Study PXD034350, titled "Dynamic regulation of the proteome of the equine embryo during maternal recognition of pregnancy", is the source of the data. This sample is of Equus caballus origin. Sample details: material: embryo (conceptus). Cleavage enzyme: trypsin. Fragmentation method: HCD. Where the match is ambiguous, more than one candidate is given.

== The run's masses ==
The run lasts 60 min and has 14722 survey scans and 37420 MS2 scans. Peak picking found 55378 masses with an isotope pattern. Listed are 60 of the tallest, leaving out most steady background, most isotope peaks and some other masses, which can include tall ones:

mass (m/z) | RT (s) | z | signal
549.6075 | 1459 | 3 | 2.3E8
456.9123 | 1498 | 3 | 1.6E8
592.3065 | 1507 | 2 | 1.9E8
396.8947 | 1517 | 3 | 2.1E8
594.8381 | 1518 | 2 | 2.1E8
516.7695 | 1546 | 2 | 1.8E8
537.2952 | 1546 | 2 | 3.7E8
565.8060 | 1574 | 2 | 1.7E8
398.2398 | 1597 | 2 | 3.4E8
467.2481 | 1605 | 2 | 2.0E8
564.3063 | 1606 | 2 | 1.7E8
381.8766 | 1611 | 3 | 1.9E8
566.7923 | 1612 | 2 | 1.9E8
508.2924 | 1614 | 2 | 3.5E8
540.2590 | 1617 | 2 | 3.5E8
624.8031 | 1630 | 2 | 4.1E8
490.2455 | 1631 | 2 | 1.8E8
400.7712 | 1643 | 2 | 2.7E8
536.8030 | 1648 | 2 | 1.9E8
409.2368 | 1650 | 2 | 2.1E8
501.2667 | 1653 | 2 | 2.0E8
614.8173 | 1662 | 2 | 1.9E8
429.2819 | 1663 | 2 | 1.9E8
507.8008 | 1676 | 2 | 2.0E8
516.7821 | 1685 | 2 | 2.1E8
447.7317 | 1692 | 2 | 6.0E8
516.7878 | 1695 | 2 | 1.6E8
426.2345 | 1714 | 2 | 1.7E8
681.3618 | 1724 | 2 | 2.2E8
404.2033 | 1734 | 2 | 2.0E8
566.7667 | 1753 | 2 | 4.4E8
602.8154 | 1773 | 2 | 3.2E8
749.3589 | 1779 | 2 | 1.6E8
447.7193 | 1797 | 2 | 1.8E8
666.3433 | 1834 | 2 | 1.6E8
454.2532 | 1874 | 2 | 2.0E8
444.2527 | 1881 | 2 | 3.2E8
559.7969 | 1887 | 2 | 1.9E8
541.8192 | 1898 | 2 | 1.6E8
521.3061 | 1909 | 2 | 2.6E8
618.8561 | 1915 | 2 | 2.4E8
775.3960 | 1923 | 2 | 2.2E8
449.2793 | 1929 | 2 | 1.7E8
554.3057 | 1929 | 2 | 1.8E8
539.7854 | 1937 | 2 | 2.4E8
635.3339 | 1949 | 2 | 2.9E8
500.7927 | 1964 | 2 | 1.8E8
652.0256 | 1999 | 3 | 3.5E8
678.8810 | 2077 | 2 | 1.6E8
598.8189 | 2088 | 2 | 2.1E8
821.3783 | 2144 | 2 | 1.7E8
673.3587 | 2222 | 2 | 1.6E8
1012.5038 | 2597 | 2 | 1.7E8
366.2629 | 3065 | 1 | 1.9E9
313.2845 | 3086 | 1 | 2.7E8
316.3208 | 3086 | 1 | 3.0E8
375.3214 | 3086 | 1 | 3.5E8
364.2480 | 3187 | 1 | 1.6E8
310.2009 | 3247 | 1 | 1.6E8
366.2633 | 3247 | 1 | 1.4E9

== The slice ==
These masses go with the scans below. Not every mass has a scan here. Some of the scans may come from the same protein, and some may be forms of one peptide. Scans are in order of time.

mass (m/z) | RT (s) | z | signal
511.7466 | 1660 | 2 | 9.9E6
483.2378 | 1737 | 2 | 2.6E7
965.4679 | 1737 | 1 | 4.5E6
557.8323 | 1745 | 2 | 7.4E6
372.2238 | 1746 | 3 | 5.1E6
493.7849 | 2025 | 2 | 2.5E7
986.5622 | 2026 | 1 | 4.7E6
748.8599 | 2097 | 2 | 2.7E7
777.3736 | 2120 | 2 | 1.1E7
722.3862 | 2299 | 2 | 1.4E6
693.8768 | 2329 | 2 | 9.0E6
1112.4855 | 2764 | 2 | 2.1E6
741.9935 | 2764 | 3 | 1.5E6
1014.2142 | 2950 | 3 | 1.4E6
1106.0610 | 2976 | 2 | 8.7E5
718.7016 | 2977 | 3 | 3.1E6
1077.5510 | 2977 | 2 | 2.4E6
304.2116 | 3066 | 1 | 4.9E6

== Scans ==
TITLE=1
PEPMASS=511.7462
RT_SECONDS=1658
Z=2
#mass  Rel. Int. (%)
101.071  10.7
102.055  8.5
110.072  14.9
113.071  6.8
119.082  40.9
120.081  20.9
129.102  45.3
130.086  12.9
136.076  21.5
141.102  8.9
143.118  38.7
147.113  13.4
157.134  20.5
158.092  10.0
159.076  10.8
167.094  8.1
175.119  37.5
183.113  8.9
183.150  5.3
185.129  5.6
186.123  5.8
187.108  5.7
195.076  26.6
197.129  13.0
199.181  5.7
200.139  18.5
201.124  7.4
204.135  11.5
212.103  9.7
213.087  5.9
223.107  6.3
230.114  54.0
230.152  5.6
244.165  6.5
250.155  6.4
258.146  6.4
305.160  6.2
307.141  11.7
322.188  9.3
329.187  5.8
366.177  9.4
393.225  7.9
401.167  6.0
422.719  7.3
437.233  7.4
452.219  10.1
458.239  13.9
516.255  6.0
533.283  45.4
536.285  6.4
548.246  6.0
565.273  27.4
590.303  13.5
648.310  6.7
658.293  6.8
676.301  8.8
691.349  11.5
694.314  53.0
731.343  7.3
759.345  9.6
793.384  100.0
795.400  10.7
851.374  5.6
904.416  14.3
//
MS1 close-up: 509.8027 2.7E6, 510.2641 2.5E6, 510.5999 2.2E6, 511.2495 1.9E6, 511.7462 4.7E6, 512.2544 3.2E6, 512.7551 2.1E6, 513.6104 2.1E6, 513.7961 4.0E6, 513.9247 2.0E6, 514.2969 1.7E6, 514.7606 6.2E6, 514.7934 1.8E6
Best candidate: TQVED[Carbamidomethyl]AFR [likely]
Annotated peaks: [(101.071, "imm Q"), (102.055, "imm E"), (120.081, "imm F"), (158.092, "y1-NH3"), (175.119, "y1"), (212.103, "b2-H2O"), (213.087, "b2-NH3"), (230.114, "b2"), (305.160, "y2-NH3"), (322.188, "y2"), (393.225, "y3"), (401.167, "int VED[Carbamidomethyl]"), (452.219, "y7-H2O++"), (548.246, "y4-NH3"), (565.273, "y4"), (676.301, "y5-H2O"), (694.314, "y5"), (793.384, "y6"), (904.416, "y7-NH3")]

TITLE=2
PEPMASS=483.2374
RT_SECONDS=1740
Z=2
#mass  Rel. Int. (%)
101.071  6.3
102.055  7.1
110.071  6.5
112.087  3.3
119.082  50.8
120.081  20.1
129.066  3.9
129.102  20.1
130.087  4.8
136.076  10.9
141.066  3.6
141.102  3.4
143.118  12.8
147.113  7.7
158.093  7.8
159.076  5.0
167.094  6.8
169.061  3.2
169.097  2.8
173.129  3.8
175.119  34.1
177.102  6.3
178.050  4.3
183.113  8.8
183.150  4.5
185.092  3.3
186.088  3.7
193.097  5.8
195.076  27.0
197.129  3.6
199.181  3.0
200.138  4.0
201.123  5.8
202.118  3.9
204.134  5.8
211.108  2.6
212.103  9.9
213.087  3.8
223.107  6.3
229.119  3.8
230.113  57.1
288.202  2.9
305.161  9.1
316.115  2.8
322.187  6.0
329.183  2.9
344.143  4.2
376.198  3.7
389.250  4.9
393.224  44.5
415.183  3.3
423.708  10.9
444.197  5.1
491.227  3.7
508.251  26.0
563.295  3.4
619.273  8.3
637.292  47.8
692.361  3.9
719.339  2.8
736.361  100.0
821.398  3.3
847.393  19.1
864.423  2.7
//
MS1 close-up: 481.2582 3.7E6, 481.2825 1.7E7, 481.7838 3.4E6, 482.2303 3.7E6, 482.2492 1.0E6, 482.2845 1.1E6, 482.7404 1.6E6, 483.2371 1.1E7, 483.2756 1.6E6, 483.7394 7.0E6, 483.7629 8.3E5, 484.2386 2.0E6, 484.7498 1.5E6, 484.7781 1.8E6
Best candidate: TQVEDAFR [confident]
Annotated peaks: [(101.071, "imm Q"), (102.055, "imm E"), (112.087, "imm R-NH3"), (120.081, "imm F"), (158.093, "y1-NH3"), (175.119, "y1"), (201.123, "int VE-CO"), (202.118, "a2"), (211.108, "int VE-H2O"), (212.103, "b2-H2O"), (213.087, "b2-NH3"), (229.119, "int VE"), (230.113, "b2"), (305.161, "y2-NH3"), (316.115, "int EDA"), (322.187, "y2"), (329.183, "b3"), (344.143, "int VED"), (376.198, "y3-NH3"), (393.224, "y3"), (415.183, "int VEDA"), (423.708, "y7-H2O++"), (491.227, "y4-NH3"), (508.251, "y4"), (637.292, "y5"), (719.339, "y6-NH3"), (736.361, "y6"), (847.393, "y7-NH3"), (864.423, "y7")]

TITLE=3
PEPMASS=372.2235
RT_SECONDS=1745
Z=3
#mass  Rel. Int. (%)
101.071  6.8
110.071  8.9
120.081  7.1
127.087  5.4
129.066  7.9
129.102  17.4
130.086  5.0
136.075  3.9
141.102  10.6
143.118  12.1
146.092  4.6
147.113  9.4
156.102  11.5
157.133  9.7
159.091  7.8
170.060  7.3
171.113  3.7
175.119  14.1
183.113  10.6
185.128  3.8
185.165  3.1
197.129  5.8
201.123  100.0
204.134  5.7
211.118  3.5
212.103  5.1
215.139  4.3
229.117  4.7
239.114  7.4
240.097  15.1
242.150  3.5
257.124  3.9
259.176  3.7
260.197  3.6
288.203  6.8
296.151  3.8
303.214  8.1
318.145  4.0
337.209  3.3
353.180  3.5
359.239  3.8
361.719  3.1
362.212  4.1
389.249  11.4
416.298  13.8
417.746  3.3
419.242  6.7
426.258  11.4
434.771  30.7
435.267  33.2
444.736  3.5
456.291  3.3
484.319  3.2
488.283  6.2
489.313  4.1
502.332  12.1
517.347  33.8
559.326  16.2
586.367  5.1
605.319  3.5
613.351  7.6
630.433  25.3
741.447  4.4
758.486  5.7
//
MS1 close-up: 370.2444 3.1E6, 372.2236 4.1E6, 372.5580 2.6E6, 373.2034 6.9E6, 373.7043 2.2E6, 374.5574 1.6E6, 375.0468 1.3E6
Best candidate: DIQQLTLRK [confident]
Annotated peaks: [(101.071, "imm Q"), (129.102, "y1-H2O"), (130.086, "y1-NH3"), (147.113, "y1"), (197.129, "int LT-H2O"), (201.123, "a2"), (215.139, "int LT"), (229.117, "b2"), (242.150, "int IQ"), (257.124, "int QQ"), (259.176, "y4++"), (303.214, "y2"), (416.298, "y3"), (434.771, "y7-H2O++"), (435.267, "y7-NH3++"), (517.347, "y4"), (630.433, "y5"), (758.486, "y6")]

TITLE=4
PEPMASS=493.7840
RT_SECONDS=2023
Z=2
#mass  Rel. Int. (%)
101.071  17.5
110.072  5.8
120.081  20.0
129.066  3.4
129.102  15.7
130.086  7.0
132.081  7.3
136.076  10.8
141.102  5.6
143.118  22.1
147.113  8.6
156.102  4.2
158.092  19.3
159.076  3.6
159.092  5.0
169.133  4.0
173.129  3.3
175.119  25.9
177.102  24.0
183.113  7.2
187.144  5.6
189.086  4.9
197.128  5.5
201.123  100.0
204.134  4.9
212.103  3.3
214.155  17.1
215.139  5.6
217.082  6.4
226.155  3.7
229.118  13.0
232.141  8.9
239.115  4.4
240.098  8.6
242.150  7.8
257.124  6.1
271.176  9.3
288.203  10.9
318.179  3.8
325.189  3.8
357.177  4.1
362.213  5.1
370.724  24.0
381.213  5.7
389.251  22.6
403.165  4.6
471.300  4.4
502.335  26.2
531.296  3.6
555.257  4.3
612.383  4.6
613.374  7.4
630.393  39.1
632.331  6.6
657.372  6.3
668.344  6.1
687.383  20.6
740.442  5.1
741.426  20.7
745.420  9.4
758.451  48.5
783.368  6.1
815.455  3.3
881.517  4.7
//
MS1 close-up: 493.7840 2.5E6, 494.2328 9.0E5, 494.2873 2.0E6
Compared with scan 3, the neutral mass is about 128.10 Da lighter. Shared peaks include scan 3's b2. Shifted by that mass: scan 3's y2 to 175.119 (y1 here), y3 to 288.203 (y2 here), y4 to 389.251 (y3 here), y5 to 502.335 (y4 here), y6 to 630.393 (y5 here).
Best candidate: DIQQLTLR [confident]
Annotated peaks: [(101.071, "imm Q"), (158.092, "y1-NH3"), (175.119, "y1"), (187.144, "int LT-CO"), (197.128, "int LT-H2O"), (201.123, "a2"), (214.155, "int IQ-CO"), (215.139, "int LT"), (229.118, "b2"), (242.150, "int IQ"), (257.124, "int QQ"), (271.176, "y2-NH3"), (288.203, "y2"), (357.177, "b3"), (370.724, "y6-H2O++"), (389.251, "y3"), (502.335, "y4"), (612.383, "y5-H2O"), (630.393, "y5"), (740.442, "y6-H2O"), (741.426, "y6-NH3"), (758.451, "y6")]

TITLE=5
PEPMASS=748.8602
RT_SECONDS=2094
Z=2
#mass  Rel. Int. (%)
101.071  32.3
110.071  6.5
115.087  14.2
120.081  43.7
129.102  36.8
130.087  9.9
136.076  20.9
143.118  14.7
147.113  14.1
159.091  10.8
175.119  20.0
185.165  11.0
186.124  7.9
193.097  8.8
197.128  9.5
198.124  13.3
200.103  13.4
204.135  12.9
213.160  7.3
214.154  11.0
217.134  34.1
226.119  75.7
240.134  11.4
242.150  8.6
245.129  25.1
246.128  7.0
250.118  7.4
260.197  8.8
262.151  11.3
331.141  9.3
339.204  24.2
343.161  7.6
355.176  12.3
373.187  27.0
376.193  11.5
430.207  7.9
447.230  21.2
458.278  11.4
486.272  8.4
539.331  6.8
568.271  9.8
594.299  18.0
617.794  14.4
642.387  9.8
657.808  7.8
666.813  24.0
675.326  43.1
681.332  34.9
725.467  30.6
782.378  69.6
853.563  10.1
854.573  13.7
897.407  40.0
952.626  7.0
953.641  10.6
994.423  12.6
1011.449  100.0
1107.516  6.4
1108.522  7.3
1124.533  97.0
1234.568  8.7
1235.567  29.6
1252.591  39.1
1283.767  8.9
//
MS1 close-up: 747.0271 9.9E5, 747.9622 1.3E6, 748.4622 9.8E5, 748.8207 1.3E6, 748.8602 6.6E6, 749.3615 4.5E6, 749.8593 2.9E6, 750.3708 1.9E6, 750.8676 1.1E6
Best candidate: FPQLNDTSFANSR [confident]
Annotated peaks: [(101.071, "imm Q"), (120.081, "imm F"), (175.119, "y1"), (198.124, "int PQ-CO"), (214.154, "int QL-CO"), (217.134, "a2"), (226.119, "int PQ"), (242.150, "int QL"), (245.129, "b2"), (262.151, "y2"), (339.204, "int PQL"), (343.161, "int LND"), (355.176, "b3-H2O"), (373.187, "b3"), (376.193, "y3"), (430.207, "y4-NH3"), (447.230, "y4"), (458.278, "a4"), (486.272, "b4"), (568.271, "int PQLND"), (594.299, "y5"), (617.794, "y11-H2O++"), (666.813, "y12-NH3++"), (675.326, "y12++"), (681.332, "y6"), (782.378, "y7"), (897.407, "y8"), (994.423, "y9-NH3"), (1011.449, "y9"), (1107.516, "y10-NH3"), (1108.522, "y10-NH3 isotope"), (1124.533, "y10"), (1235.567, "b11"), (1252.591, "y11")]

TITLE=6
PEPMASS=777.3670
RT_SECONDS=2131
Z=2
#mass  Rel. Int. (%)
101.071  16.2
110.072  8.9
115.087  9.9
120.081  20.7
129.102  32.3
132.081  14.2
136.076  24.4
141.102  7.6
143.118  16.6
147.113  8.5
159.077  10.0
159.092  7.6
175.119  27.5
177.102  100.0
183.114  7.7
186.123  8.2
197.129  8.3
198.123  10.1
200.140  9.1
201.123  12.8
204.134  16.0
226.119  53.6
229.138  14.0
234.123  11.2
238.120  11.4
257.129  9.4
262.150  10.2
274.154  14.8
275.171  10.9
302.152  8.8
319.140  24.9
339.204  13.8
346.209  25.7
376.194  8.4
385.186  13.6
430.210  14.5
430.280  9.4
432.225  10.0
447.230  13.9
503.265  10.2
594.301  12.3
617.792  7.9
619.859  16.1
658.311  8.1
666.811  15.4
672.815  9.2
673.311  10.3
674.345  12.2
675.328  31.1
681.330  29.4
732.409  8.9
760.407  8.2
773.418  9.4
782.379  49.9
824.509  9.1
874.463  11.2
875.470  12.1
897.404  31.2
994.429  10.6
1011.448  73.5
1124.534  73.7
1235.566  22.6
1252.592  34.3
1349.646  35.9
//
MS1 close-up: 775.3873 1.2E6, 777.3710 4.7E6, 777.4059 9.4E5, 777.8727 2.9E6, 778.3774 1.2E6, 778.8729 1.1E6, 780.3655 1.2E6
Relative to scan 5, the neutral mass is about 57.01 Da heavier. Shared peaks include that scan's y5, y6, y7, y8, y9, y10, y11 and y12++. Shifted by that mass: that scan's b3 to 430.210.
Best candidate: [Carbamidomethyl]-FPQLNDTSFANSR [probable]
Annotated peaks: [(101.071, "imm Q"), (120.081, "imm F"), (175.119, "y1"), (177.102, "a1"), (198.123, "int PQ-CO"), (226.119, "int PQ"), (262.150, "y2"), (274.154, "a2"), (302.152, "b2"), (339.204, "int PQL"), (376.194, "y3"), (430.210, "b3"), (447.230, "y4"), (594.301, "y5"), (617.792, "y11-H2O++"), (666.811, "y12-NH3++"), (675.328, "y12++"), (681.330, "y6"), (782.379, "y7"), (897.404, "y8"), (994.429, "y9-NH3"), (1011.448, "y9"), (1124.534, "y10"), (1235.566, "y11-NH3"), (1252.592, "y11"), (1349.646, "y12")]

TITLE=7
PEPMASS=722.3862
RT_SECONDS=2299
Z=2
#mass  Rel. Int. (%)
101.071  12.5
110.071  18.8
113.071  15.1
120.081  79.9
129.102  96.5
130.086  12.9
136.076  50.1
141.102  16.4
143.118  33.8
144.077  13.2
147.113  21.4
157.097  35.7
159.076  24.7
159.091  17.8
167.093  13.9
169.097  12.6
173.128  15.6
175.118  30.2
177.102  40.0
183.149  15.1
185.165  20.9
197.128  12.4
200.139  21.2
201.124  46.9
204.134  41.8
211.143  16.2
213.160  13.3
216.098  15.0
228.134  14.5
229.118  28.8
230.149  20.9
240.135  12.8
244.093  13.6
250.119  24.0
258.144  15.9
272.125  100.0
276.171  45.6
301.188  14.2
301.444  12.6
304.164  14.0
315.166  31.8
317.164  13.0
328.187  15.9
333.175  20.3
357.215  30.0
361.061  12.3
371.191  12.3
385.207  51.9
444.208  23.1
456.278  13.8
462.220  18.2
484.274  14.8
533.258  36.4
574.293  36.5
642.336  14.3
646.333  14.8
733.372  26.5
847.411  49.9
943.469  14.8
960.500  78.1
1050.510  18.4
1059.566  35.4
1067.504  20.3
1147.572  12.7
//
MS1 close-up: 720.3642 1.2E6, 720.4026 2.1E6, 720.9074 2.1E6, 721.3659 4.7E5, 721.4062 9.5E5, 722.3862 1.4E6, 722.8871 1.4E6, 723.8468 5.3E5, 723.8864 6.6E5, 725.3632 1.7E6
Best candidate: GVDLVLNSLAEE[Carbamidomethyl]K [likely]
Annotated peaks: [(129.102, "a2"), (130.086, "y1-NH3"), (147.113, "y1"), (157.097, "b2"), (173.128, "int SL-CO"), (185.165, "int LV-CO"), (200.139, "int LN-CO"), (201.124, "int SL"), (213.160, "int LV"), (228.134, "int LN"), (229.118, "int DL"), (272.125, "b3"), (315.166, "y2-H2O"), (328.187, "int VDL"), (333.175, "y2"), (357.215, "a4"), (385.207, "b4"), (444.208, "y3-H2O"), (456.278, "a5"), (462.220, "y3"), (484.274, "b5"), (533.258, "y4"), (646.333, "y5"), (733.372, "y6"), (847.411, "y7"), (943.469, "y8-NH3"), (960.500, "y8"), (1059.566, "y9")]

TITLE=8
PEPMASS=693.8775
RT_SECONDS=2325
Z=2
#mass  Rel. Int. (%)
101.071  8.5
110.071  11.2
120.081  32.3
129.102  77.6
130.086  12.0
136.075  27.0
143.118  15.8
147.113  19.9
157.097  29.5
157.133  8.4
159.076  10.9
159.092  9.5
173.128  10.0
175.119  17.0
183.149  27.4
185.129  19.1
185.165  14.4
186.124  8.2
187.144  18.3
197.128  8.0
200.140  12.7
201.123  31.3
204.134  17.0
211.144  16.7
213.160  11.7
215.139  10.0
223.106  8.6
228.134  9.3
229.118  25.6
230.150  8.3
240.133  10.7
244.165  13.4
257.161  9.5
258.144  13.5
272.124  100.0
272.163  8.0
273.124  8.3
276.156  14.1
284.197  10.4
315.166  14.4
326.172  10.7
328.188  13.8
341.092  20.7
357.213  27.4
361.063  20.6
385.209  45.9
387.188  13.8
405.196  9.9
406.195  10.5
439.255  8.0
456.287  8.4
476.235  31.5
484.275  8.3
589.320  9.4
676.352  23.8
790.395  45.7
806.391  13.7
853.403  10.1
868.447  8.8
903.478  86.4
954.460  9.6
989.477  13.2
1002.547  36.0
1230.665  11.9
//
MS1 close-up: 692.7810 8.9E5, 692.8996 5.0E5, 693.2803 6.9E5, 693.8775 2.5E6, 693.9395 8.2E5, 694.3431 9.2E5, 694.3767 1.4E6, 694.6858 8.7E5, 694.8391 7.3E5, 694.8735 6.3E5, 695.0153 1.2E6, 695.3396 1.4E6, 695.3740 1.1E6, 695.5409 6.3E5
Best candidate: GVDLVLNSLAEEK [confident]
Annotated peaks: [(129.102, "a2"), (130.086, "y1-NH3"), (147.113, "y1"), (157.097, "b2"), (157.133, "int LA-CO"), (173.128, "int SL-CO"), (185.129, "int LA"), (185.165, "int LV-CO"), (200.140, "int LN-CO"), (201.123, "int SL"), (213.160, "int LV"), (228.134, "int LN"), (229.118, "int DL"), (258.144, "y2-H2O"), (272.124, "b3"), (272.163, "int SLA"), (276.156, "y2"), (315.166, "int LNS"), (328.188, "int VDL"), (357.213, "a4"), (385.209, "b4"), (387.188, "y3-H2O"), (405.196, "y3"), (476.235, "y4"), (484.275, "b5"), (589.320, "y5"), (676.352, "y6"), (790.395, "y7"), (903.478, "y8"), (1002.547, "y9"), (1230.665, "y11")]

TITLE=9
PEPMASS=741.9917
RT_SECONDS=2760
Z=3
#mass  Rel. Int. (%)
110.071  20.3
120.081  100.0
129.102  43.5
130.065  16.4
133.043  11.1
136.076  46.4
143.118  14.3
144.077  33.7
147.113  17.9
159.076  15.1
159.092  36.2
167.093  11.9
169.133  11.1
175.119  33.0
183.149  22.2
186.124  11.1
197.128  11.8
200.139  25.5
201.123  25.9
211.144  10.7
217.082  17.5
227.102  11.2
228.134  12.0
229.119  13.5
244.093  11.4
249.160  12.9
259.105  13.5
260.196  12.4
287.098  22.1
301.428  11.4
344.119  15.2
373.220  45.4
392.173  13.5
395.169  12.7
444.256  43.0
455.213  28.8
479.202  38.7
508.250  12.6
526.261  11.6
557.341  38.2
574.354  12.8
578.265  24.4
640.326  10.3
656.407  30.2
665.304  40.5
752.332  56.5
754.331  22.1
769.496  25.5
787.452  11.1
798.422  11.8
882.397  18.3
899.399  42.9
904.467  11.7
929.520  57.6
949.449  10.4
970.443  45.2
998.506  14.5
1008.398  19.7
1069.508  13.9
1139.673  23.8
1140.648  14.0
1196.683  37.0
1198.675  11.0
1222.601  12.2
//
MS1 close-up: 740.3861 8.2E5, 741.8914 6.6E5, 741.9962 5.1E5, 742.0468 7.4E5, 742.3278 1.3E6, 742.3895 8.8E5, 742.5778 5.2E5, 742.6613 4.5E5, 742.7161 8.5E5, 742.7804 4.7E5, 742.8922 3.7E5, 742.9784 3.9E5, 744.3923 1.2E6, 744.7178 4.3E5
Best candidate: ETC[Carbamidomethyl]PELDYFVAFSSVSC[Carbamidomethyl]GR [confident]
Annotated peaks: [(120.081, "imm F"), (133.043, "imm C(cam)"), (136.076, "imm Y"), (175.119, "y1"), (392.173, "y3"), (455.213, "int PELD"), (479.202, "y4"), (578.265, "y5"), (665.304, "y6"), (752.332, "y7"), (899.399, "y8"), (970.443, "y9"), (1008.398, "b8"), (1069.508, "y10")]

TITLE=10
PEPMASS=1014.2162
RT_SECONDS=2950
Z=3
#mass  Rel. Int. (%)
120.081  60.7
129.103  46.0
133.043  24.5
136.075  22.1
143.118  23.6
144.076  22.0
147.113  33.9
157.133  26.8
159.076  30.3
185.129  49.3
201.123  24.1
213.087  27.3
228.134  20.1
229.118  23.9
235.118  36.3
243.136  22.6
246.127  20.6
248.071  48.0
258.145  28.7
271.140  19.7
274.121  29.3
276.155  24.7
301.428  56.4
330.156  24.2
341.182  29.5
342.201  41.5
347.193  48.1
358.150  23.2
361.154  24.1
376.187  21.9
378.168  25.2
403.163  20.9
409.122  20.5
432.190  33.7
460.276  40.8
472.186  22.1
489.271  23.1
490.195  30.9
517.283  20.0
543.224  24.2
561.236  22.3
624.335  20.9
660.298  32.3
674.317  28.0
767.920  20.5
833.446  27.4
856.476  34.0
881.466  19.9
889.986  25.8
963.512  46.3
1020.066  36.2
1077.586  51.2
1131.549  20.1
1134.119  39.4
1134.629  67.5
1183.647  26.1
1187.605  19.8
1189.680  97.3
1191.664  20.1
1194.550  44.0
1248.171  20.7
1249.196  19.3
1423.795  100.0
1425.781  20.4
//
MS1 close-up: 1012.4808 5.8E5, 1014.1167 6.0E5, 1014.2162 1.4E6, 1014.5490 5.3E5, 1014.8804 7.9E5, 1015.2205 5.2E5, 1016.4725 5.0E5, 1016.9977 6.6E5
Best candidate: IASC[Carbamidomethyl]LEVLDLFLNQPHPVLSSFVLAEK isolated at M+1 [confident]
Annotated peaks: [(120.081, "imm F"), (129.103, "y1-H2O"), (133.043, "imm C(cam)"), (147.113, "y1"), (157.133, "a2"), (159.076, "int AS"), (185.129, "b2"), (201.123, "int LS"), (228.134, "int LN"), (229.118, "int EV"), (235.118, "int PH"), (246.127, "int C[Carbamidomethyl]L-CO"), (248.071, "int SC[Carbamidomethyl]"), (258.145, "y2-H2O"), (274.121, "int C[Carbamidomethyl]L"), (276.155, "y2"), (342.201, "int LEV"), (347.193, "y3"), (361.154, "int SC[Carbamidomethyl]L"), (376.187, "int DLF"), (403.163, "int C[Carbamidomethyl]LE"), (432.190, "b4"), (460.276, "y4"), (489.271, "int LDLF"), (490.195, "int SC[Carbamidomethyl]LE"), (674.317, "b6"), (767.920, "y14-NH3++"), (833.446, "y15++"), (881.466, "y16-NH3++"), (889.986, "y16++"), (963.512, "y17++"), (1020.066, "y18++"), (1077.586, "y19++"), (1134.119, "y20++"), (1134.629, "y20++ isotope"), (1183.647, "y21++"), (1189.680, "y11"), (1248.171, "y22++"), (1423.795, "y13")]

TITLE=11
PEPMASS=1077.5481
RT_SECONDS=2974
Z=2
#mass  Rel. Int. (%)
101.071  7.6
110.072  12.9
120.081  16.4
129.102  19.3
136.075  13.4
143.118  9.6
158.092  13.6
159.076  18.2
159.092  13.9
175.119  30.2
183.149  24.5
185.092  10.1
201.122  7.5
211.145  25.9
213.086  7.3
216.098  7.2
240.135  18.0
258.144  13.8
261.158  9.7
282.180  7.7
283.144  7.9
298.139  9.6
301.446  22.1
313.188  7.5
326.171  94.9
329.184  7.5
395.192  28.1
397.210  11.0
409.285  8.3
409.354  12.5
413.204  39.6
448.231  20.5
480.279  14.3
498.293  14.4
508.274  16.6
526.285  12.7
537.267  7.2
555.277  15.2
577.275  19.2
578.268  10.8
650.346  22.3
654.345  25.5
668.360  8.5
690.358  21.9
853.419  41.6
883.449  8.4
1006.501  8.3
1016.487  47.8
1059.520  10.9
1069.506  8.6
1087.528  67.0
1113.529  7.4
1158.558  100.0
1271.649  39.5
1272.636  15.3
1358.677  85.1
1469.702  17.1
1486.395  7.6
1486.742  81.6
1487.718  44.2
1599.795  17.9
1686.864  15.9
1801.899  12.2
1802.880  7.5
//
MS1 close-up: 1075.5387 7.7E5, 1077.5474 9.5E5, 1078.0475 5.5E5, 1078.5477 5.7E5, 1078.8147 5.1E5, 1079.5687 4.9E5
Best candidate: AAPLDSIQSLAAYYIEC[Carbamidomethyl]IR [confident]
Annotated peaks: [(101.071, "imm Q"), (136.075, "imm Y"), (158.092, "y1-NH3"), (175.119, "y1"), (183.149, "int PL-CO"), (201.122, "int SI"), (211.145, "int PL"), (216.098, "int QS"), (240.135, "b3"), (282.180, "int APL"), (326.171, "int PLD"), (329.184, "int SIQ"), (397.210, "int APLD"), (413.204, "int PLDS"), (448.231, "y3"), (526.285, "int PLDSI"), (537.267, "b6-H2O"), (555.277, "b6"), (577.275, "y4"), (650.346, "b7-H2O"), (654.345, "int PLDSIQ"), (668.360, "b7"), (690.358, "y5"), (853.419, "y6"), (883.449, "b9"), (1006.501, "y17++"), (1016.487, "y7"), (1069.506, "y8-H2O"), (1087.528, "y8"), (1158.558, "y9"), (1271.649, "y10"), (1358.677, "y11"), (1469.702, "y12-NH3"), (1486.742, "y12"), (1599.795, "y13"), (1686.864, "y14"), (1801.899, "y15")]

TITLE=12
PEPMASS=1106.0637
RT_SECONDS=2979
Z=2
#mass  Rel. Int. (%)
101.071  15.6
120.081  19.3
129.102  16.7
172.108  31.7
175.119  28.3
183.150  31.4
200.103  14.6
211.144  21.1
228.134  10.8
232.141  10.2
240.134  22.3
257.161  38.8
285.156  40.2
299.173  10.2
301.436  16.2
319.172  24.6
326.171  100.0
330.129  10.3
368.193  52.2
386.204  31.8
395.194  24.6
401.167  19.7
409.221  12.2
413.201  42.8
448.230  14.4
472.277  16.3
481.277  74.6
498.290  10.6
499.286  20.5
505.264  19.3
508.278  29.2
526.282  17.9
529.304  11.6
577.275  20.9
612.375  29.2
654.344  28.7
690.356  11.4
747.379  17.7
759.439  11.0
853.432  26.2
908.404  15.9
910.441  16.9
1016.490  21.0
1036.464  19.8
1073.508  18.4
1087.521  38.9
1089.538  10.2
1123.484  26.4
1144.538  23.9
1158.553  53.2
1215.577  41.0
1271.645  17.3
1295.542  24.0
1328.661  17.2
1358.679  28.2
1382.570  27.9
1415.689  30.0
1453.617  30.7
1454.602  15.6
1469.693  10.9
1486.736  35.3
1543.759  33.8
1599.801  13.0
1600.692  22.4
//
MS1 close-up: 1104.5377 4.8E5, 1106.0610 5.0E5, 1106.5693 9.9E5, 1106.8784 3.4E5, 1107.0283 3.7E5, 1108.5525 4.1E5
Relative to scan 11, this peptide measures about 57.03 Da heavier. Shared peaks include that scan's y4, y5, y7, y8, y9, y10, y12 and y13.
Best candidate: AAPLD[Carbamidomethyl]SIQSLAAYYIEC[Carbamidomethyl]IR [possible]; or [Carbamidomethyl]-AAPLDSIQSLAAYYIEC[Carbamidomethyl]IR [unlikely]
Annotated peaks under the best match: [(101.071, "imm Q"), (175.119, "y1"), (240.134, "b3"), (448.230, "y3"), (577.275, "y4"), (690.356, "y5"), (853.432, "b8"), (1016.490, "y7"), (1087.521, "y8"), (1158.553, "y9"), (1271.645, "y10"), (1358.679, "b13"), (1469.693, "y12-NH3"), (1486.736, "y12"), (1599.801, "y13")]

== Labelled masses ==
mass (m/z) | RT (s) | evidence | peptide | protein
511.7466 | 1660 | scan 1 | TQVED[Carbamidomethyl]AFR (uncertain) | FASN, if the peptide is right
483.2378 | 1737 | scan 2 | TQVEDAFR | FASN
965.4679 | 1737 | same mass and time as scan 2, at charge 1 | TQVEDAFR | FASN
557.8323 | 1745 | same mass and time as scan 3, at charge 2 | DIQQLTLRK | FASN
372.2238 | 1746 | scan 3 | DIQQLTLRK | FASN
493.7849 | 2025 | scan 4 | DIQQLTLR | FASN
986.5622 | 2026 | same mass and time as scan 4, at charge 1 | DIQQLTLR | FASN
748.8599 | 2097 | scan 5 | FPQLNDTSFANSR | FASN
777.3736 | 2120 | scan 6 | [Carbamidomethyl]-FPQLNDTSFANSR | FASN
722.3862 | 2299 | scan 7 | GVDLVLNSLAEE[Carbamidomethyl]K (uncertain) | FASN, if the peptide is right
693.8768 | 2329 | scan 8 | GVDLVLNSLAEEK | FASN
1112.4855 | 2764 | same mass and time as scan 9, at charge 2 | ETC[Carbamidomethyl]PELDYFVAFSSVSC[Carbamidomethyl]GR | FASN
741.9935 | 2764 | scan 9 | ETC[Carbamidomethyl]PELDYFVAFSSVSC[Carbamidomethyl]GR | FASN
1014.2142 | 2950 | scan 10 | IASC[Carbamidomethyl]LEVLDLFLNQPHPVLSSFVLAEK isolated at M+1 | FASN
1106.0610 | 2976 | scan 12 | AAPLD[Carbamidomethyl]SIQSLAAYYIEC[Carbamidomethyl]IR (uncertain) | FASN, if the peptide is right
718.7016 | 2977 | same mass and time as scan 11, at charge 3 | AAPLDSIQSLAAYYIEC[Carbamidomethyl]IR | FASN
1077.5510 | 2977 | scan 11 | AAPLDSIQSLAAYYIEC[Carbamidomethyl]IR | FASN
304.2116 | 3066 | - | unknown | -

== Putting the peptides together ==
- Scans 2, 3, 4, 5, 6, 8, 9, 10 and 11: 8 peptides of Fatty acid synthase (FASN, F7DDN1). These scans cover residues 1794-1806, 1822-1834, 1916-1923, 2090-2108, 2170-2196, 2261-2269 and 2359-2377 of its 2594 residues. Scans 1, 7 and 12 may belong here too.